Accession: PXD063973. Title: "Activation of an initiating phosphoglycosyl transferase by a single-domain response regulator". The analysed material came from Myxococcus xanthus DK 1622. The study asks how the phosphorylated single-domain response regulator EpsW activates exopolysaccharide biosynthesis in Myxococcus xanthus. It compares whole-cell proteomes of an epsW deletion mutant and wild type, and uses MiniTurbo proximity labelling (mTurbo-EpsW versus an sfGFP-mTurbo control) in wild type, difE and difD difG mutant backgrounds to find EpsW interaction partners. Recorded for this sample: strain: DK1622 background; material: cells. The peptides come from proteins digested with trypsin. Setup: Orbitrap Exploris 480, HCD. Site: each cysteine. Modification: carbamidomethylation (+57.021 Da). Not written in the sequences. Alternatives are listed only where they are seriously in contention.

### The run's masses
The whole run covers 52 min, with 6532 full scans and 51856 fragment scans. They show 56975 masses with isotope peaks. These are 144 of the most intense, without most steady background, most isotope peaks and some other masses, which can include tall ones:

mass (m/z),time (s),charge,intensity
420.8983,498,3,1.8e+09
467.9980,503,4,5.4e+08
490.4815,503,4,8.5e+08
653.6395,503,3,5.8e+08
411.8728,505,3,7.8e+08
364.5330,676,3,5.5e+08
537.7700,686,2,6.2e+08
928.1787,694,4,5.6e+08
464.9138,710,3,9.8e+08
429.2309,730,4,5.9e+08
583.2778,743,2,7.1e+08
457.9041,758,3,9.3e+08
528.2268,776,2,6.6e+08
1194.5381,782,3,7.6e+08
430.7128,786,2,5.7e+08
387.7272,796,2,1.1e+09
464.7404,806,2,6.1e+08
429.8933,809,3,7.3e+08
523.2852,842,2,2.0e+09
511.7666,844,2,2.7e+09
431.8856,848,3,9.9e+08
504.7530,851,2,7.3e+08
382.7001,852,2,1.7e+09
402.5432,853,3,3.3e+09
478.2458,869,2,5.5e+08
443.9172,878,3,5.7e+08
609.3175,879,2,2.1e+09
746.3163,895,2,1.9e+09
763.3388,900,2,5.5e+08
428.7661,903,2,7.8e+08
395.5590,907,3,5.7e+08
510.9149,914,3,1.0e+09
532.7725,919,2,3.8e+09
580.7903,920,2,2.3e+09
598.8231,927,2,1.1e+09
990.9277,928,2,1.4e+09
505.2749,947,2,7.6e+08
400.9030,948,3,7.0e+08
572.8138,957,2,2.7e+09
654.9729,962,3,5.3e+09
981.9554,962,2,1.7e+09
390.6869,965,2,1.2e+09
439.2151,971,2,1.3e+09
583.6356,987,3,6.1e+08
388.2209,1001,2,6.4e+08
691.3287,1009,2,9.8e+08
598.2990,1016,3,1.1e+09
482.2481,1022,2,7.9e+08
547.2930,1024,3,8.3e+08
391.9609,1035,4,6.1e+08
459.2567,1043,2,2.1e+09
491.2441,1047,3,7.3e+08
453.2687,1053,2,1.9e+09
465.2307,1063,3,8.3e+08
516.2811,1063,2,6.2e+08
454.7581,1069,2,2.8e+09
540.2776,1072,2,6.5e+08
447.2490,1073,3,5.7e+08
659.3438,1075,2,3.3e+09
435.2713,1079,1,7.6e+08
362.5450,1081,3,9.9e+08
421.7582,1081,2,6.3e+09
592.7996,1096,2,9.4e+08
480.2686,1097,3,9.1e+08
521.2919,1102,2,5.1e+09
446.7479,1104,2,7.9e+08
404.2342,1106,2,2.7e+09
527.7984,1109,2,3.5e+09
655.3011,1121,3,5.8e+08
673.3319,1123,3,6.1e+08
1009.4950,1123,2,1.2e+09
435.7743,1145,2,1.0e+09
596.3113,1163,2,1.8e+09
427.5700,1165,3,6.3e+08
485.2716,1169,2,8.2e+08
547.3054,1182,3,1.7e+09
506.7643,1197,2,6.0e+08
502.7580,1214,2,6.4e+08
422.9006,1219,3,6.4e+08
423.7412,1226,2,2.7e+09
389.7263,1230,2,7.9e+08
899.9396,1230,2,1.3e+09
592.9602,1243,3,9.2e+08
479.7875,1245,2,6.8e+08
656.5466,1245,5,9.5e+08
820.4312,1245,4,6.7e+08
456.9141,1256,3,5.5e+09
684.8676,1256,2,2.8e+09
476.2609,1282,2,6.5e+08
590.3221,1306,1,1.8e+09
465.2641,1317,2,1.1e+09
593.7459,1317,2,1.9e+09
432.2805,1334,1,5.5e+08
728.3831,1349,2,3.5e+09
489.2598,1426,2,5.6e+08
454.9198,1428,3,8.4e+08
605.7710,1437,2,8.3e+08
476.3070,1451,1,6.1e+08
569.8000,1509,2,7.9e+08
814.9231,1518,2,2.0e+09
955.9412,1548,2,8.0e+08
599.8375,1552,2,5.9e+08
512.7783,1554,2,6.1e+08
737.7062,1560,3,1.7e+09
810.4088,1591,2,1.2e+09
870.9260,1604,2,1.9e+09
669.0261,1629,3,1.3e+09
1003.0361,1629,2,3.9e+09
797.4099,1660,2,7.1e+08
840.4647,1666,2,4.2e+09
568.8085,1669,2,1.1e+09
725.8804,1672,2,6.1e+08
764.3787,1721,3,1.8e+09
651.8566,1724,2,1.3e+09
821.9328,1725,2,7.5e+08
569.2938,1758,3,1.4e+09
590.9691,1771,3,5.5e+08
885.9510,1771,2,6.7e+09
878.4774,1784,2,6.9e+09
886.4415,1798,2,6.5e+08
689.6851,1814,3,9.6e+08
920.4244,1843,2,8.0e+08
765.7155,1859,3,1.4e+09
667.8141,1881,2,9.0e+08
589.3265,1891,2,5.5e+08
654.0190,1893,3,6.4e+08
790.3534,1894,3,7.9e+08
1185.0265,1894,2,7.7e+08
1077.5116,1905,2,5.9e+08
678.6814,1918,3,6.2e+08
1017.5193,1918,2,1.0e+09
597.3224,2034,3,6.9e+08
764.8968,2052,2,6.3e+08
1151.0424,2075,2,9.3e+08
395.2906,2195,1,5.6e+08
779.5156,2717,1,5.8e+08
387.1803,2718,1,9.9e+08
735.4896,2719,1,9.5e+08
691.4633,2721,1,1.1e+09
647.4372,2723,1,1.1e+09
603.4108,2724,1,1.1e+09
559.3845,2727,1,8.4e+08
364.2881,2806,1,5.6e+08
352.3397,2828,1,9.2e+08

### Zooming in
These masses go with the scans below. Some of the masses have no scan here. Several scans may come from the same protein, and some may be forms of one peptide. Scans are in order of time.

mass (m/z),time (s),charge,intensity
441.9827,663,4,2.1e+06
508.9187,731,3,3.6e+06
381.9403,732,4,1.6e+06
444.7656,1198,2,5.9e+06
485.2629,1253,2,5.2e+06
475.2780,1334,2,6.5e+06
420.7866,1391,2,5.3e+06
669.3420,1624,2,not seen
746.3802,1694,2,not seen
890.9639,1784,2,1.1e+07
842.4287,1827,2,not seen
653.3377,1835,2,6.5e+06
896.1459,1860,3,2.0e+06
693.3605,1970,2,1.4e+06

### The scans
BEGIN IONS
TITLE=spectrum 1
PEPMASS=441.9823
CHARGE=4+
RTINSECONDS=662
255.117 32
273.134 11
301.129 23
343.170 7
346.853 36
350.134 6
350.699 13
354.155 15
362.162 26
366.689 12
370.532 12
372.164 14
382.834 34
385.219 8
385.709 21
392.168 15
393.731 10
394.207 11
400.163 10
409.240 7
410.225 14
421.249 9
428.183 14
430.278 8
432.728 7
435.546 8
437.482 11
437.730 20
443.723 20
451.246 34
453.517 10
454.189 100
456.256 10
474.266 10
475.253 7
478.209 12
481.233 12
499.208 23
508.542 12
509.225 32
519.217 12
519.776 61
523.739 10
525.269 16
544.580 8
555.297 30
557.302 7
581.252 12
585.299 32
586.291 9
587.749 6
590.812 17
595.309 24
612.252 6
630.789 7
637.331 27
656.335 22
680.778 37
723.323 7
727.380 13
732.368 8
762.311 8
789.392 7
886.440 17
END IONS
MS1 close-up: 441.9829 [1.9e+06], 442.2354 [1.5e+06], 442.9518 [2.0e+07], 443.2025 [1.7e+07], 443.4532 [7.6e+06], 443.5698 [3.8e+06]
Peptide candidates:
1) LRDAEAAHDRAEALAR (0.99)
Source protein: Signal recognition particle receptor FtsY (ftsY, Q1D0F1)
Peaks accounted for: y9(2+) 519.776 | y9(3+) 346.853 | y8(2+) 451.246 | b5 585.299 | y10(2+) 555.297 | b6 656.335 | parent-NH3(4+) 437.730 | y11(2+) 590.812 | b7 727.380 | y10(3+) 370.532 | b9-H2O(2+) 481.233 | y11(3+) 394.207 | parent-H2O(4+) 437.482 | b4 456.256 | y7(2+) 393.731 | b3 385.219 | y4 430.278 | a5 557.302 | int(RDA) 343.170

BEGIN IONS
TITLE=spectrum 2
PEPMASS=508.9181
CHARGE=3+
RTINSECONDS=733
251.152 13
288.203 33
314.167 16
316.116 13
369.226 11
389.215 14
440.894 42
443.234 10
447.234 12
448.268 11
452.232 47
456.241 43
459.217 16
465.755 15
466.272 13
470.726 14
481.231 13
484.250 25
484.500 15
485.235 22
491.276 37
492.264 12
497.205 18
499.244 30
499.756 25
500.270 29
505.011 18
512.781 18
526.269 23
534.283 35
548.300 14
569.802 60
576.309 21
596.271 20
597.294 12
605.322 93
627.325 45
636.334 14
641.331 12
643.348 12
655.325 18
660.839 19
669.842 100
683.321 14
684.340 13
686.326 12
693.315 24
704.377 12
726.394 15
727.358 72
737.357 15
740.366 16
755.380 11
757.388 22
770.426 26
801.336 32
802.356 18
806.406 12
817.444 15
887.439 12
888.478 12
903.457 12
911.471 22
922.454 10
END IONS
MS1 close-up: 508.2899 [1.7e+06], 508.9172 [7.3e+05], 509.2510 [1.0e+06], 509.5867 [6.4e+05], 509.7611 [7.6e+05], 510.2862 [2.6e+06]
Peptide candidates:
1) ADEAAHLREDEIR (0.99)
Source protein: Putative restriction endonuclease domain-containing protein (MXAN_1198, Q1DD16)
Peaks accounted for: y11(2+) 669.842 | y10(2+) 605.322 | y12(2+) 727.358 | y9(2+) 569.802 | y8(2+) 534.283 | y2 288.203 | y11-H2O(2+) 660.839 | y7(2+) 465.755 | b3 316.116

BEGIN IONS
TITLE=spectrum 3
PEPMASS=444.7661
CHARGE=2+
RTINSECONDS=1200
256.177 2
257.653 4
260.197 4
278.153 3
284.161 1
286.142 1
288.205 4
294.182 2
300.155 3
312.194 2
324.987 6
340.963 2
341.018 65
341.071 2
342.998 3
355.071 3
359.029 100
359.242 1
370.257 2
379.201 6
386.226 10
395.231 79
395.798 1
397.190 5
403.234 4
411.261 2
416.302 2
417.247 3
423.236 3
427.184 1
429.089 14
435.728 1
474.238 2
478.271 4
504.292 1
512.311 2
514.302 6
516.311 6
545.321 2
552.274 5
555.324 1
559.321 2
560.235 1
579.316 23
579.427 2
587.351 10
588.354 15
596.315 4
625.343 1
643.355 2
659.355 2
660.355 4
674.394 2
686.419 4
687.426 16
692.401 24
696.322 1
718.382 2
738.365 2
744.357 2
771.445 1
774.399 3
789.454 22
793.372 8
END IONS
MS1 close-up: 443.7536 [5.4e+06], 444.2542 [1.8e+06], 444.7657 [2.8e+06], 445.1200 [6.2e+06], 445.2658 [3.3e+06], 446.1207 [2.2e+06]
Peptide candidates:
1) VPLTVTMK (0.99)
Source protein: Uncharacterized protein (MXAN_4150, Q1D4U8)
Peaks accounted for: y7(2+) 395.231 | y6 692.401 | y5 579.316 | y7 789.454 | y7-H2O(2+) 386.226 | y3 379.201 | y4 478.271 | y2 278.153 | y6-H2O 674.394 | int(PLT) 312.194 | int(PLT-H2O) 294.182 | b4 411.261 | int(PLTVT) 512.311 | y7-H2O 771.445

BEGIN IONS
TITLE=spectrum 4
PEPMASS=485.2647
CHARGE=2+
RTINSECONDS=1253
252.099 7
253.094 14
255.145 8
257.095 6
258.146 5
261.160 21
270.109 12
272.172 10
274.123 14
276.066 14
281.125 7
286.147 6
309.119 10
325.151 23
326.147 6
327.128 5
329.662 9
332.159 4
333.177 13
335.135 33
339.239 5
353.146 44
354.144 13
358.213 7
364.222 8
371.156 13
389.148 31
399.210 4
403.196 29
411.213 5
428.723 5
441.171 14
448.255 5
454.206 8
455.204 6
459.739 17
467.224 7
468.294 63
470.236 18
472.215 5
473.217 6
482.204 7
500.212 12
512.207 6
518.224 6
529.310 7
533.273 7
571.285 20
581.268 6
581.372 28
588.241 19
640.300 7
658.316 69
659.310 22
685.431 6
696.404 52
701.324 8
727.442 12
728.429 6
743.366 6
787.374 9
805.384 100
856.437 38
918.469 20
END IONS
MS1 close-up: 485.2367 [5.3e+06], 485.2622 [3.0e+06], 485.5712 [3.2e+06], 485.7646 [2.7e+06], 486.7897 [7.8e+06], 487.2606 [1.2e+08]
Peptide candidates:
1) ICDLPVPR (0.99)
Source protein: Signal recognition particle receptor FtsY (ftsY, Q1D0F1)
Peaks accounted for: y4 468.294 | y6 696.404 | y7 856.437 | b3 389.148 | y5 581.372 | b2 274.123 | y2 272.172 | y2-NH3 255.145 | b5-H2O 581.268 | y7(2+) 428.723
Probable second peptide in the scan: EGTTFIFSTHDAK/3 at m/z 485.24, with y3 333.177 | y4 470.236 | y5 571.285 | y6 658.316 | y7 805.384 | y8 918.469

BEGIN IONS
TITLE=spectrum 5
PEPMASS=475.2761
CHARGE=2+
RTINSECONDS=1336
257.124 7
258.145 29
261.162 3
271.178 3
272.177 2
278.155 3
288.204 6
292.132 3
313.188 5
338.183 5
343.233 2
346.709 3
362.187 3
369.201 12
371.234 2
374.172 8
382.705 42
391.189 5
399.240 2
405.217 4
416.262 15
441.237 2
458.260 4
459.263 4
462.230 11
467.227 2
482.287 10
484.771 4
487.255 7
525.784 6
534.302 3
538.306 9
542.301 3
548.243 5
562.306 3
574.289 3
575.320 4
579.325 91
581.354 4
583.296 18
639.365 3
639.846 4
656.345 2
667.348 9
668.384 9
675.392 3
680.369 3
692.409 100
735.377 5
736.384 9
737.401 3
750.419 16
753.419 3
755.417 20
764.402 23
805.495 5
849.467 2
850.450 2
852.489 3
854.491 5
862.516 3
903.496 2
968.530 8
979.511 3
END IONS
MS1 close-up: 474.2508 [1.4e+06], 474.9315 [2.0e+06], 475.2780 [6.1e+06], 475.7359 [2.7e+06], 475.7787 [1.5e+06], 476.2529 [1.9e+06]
Peptide candidates:
1) SGIIYQLR (0.99)
Source protein: Peptidase, M16 (Pitrilysin) family (MXAN_1624, Q1DBU7)
Peaks accounted for: y5 692.409 | y4 579.325 | b3 258.145 | y3 416.262 | y2 288.204 | y6 805.495 | int(IYQ) 405.217 | int(YQ) 292.132 | y7 862.516 | y2-NH3 271.178 | y5(2+) 346.709 | a4 343.233 | b4 371.234 | y3-NH3 399.240

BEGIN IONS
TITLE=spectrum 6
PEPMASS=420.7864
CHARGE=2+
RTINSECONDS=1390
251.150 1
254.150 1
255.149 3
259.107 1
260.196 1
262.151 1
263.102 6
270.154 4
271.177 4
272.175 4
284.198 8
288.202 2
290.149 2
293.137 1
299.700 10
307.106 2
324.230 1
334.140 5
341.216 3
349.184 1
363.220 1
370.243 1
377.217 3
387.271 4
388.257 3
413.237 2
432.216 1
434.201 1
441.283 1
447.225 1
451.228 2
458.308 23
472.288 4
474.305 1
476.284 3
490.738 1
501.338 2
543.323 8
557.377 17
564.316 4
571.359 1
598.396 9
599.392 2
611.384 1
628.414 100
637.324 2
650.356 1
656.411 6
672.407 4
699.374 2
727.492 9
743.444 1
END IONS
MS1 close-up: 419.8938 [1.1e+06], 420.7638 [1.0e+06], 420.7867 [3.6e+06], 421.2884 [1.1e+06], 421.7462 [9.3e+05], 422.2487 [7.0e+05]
Peptide candidates:
1) LVAVAVIR (0.98)
Source protein: Uncharacterized protein (MXAN_4150, Q1D4U8)
Peaks accounted for: y6 628.414 | y4 458.308 | y5 557.377 | b3 284.198 | y3 387.271 | y2-NH3 271.177 | int(VAVA) 341.216 | y2 288.202 | y3-NH3 370.243 | y6-NH3 611.384 | y4-NH3 441.283

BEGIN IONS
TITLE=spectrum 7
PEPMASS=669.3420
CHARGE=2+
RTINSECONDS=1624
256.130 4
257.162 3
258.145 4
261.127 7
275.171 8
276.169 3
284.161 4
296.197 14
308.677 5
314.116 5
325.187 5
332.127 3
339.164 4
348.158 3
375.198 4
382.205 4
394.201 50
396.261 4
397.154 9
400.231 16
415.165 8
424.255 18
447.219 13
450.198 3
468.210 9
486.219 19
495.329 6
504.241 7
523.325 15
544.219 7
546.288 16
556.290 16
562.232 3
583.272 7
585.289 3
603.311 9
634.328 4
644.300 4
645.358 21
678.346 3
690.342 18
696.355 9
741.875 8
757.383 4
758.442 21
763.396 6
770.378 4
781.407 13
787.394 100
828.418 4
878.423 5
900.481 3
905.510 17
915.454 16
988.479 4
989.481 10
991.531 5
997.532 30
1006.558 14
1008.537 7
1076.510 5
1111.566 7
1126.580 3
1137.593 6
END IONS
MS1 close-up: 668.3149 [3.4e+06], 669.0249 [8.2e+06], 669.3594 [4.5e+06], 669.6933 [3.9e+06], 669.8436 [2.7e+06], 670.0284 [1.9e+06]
Peptide candidates:
1) EAMTFIVVGDQK (0.99)
Source protein: Peptidase, M16 (Pitrilysin) family (MXAN_1624, Q1DBU7)
Peaks accounted for: y6 645.358 | y7 758.442 | y8 905.510 | y5 546.288 | y9 1006.558 | y4 447.219 | b4-H2O 415.165 | y2 275.171 | y10 1137.593 | b3-H2O 314.116 | y2-NH3 258.145 | b5-H2O 562.232 | y2-H2O 257.162 | b3 332.127
Probable second peptide in the scan: AGVPVVPGTTEPIPSVEEAR/3 at m/z 669.03, with b4 325.187 | y3 375.198 | b5 424.255 | y4 504.241 | b6 523.325 | y5 603.311 | y6 690.342 | y7 787.394 | y8 900.481 | y9 997.532 | b11 1008.537 | y10 1126.580

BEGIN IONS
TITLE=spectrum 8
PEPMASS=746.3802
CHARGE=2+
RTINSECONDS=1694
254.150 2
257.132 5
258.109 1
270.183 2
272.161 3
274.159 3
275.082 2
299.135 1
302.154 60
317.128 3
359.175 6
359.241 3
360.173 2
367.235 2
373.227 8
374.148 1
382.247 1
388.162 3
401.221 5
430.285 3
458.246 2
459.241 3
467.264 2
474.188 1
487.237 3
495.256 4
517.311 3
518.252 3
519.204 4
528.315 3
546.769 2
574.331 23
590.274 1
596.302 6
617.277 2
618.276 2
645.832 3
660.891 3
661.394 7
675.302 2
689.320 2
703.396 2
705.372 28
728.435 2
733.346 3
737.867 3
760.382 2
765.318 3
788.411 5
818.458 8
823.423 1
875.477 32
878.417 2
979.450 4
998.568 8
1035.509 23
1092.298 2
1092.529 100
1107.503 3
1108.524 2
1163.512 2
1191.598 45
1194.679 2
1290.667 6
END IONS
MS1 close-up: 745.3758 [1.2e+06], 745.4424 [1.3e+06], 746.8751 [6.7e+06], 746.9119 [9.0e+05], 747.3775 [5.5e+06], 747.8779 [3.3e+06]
Peptide candidates:
1) GLTLQTLSEGMDAR (0.90)
Source protein: RlmI-like PUA domain-containing protein (MXAN_1988, Q1DAV0)
Peaks accounted for: y9 979.450 | y7 765.318 | y10 1107.503 | parent-NH3(2+) 737.867 | b3 272.161 | b3-H2O 254.150 | b4-H2O 367.235

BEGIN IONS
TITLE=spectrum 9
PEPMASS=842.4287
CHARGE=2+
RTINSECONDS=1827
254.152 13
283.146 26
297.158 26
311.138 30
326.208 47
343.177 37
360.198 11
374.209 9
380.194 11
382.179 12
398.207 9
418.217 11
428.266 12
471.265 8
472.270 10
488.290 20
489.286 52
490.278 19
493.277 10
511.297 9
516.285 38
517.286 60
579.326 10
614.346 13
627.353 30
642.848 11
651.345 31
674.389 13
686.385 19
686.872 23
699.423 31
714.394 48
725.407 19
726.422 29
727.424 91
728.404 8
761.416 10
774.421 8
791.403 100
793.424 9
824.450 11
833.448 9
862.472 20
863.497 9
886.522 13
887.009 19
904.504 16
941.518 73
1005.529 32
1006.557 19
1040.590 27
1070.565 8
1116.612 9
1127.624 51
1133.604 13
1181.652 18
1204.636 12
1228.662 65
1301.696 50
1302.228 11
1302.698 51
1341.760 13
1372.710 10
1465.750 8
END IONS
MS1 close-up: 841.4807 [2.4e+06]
Peptide candidates:
1) FYAPAQTIPDYLAGR at M+1 (0.99)
Source protein: Oxidoreductase, FAD-dependent (MXAN_2811, Q1D8J5)
Peaks accounted for: y7 791.403 | y12 M+1 1302.698 | y12 1301.696 | y9 1005.529 | y12(2+) 651.345 | b2 311.138 | int(PAQ) 297.158 | a2 283.146 | y13(2+) 686.872 | y8 904.504 | y10 1133.604 | b3 382.179 | y11 1204.636 | y5 579.326 | y13 1372.710 | int(PAQT) 398.207

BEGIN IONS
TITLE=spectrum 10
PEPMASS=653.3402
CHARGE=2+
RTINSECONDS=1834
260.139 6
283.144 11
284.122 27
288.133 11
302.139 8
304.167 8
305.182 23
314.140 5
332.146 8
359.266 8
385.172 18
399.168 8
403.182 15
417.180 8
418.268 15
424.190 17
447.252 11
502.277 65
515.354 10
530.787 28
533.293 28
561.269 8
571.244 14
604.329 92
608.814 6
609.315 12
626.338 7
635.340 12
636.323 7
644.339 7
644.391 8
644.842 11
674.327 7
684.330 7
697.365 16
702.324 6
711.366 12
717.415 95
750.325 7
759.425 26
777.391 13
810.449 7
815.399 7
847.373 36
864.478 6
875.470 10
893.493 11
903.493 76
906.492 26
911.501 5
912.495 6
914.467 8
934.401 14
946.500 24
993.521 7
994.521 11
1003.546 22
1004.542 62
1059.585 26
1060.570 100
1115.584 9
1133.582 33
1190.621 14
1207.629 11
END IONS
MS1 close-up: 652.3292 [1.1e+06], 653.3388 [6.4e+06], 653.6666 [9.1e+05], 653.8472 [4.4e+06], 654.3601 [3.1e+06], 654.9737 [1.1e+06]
Peptide candidates:
1) ATETWLADLTGK (0.99)
Source protein: Peptidase, M16 (Pitrilysin) family (MXAN_1624, Q1DBU7)
Peaks accounted for: y7 717.415 | y6 604.329 | y8 903.493 | y9 1004.542 | y10 1133.582 | y5 533.293 | b3-H2O 284.122 | y3 305.182 | b4-H2O 385.172 | y4 418.268 | b4 403.182 | int(TW) 288.133 | parent-H2O(2+) M+1 644.842 | y10-H2O 1115.584 | int(ETW) 417.180 | int(ETW-H2O) 399.168 | int(TET) 332.146 | b6-H2O 684.330 | parent-H2O(2+) 644.339 | int(TW-CO) 260.139 | y11-H2O(2+) 608.814

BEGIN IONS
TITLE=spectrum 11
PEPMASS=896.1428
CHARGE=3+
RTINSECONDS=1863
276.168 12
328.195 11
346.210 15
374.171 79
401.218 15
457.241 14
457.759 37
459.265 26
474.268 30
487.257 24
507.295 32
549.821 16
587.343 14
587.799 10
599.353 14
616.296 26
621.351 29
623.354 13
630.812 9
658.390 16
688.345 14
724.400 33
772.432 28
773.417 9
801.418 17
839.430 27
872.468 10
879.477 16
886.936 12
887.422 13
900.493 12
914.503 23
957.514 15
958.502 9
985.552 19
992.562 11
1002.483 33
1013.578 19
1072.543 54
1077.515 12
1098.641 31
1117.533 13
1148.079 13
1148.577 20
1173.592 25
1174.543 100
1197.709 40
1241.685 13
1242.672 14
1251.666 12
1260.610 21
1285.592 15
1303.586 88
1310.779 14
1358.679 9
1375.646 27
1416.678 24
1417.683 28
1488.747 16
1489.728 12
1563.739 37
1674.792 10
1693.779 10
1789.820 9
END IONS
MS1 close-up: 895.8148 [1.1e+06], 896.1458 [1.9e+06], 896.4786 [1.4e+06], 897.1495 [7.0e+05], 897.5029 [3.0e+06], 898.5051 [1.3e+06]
Peptide candidates:
1) ALPGAPHEVLLVLDSTN[Deamidated]GQNAIQQAK at M+1 (0.90)
Source protein: Signal recognition particle receptor FtsY (ftsY, Q1D0F1)
Peaks accounted for: y10 1072.543 | b12 1197.709 | b6 507.295 | b11 1098.641 | y4 474.268 | y7 772.432 | y13 1375.646 | y11 1173.592 | y12 1260.610 | b10 985.552 | b11(2+) 549.821 | y14 1488.747 | y6 658.390 | y9 957.514 | y3 346.210 | b13 1310.779 | y4-NH3 457.241 | b12(2+) 599.353 | y5 587.343 | y8 900.493 | b9 872.468 | y12(2+) 630.812

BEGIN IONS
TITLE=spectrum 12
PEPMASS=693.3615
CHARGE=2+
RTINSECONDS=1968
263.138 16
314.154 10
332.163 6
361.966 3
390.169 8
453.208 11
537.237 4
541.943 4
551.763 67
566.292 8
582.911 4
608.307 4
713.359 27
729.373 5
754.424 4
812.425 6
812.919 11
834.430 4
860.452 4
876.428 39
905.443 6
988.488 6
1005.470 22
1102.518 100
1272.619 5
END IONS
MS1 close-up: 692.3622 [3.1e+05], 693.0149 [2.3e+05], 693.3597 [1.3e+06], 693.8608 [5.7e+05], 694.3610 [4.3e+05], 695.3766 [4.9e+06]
Peptide candidates:
1) LGIPEYFIYDR (0.99)
Source protein: Putative restriction endonuclease domain-containing protein (MXAN_1198, Q1DD16)
Peaks accounted for: y8 1102.518 | y8(2+) 551.763 | y6 876.428 | y5 713.359 | y7 1005.470 | y3 453.208 | y4 566.292 | y10 1272.619 | int(PEYF) 537.237 | y9(2+) 608.307

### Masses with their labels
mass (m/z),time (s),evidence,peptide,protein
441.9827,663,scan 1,LRDAEAAHDRAEALAR,ftsY
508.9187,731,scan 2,ADEAAHLREDEIR,Putative restriction endonuclease domain-containing protein (Q1DD16)
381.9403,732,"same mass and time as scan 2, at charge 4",ADEAAHLREDEIR,Putative restriction endonuclease domain-containing protein (Q1DD16)
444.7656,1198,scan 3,VPLTVTMK,Uncharacterized protein (Q1D4U8)
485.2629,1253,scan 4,ICDLPVPR,ftsY
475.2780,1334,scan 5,SGIIYQLR,"Peptidase, M16 (Pitrilysin) family (Q1DBU7)"
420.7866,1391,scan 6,LVAVAVIR,Uncharacterized protein (Q1D4U8)
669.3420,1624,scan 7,EAMTFIVVGDQK,"Peptidase, M16 (Pitrilysin) family (Q1DBU7)"
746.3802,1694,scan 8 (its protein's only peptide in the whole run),GLTLQTLSEGMDAR,RlmI-like PUA domain-containing protein (Q1DAV0) (rests on one peptide)
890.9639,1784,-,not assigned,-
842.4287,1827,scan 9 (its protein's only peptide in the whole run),FYAPAQTIPDYLAGR at M+1,"Oxidoreductase, FAD-dependent (Q1D8J5) (rests on one peptide)"
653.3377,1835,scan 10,ATETWLADLTGK,"Peptidase, M16 (Pitrilysin) family (Q1DBU7)"
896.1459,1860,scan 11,ALPGAPHEVLLVLDSTN[Deamidated]GQNAIQQAK at M+1,ftsY
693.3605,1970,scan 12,LGIPEYFIYDR,Putative restriction endonuclease domain-containing protein (Q1DD16)

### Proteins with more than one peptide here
- Scans 1, 4 and 11: 3 peptides of Signal recognition particle receptor FtsY (ftsY, Q1D0F1). These scans cover residues 52-67, 247-254 and 376-401 of its 463 residues.
- Scans 2 and 12: 2 peptides of Putative restriction endonuclease domain-containing protein (MXAN_1198, Q1DD16). These scans cover residues 144-154 and 228-240 of its 264 residues.
- Scans 3 and 6: 2 peptides of Uncharacterized protein (MXAN_4150, Q1D4U8). These scans cover residues 274-281 and 329-336 of its 377 residues.
- Scans 5, 7 and 10: 3 peptides of Peptidase, M16 (Pitrilysin) family (MXAN_1624, Q1DBU7). These scans cover residues 90-101, 403-410 and 448-459 of its 473 residues.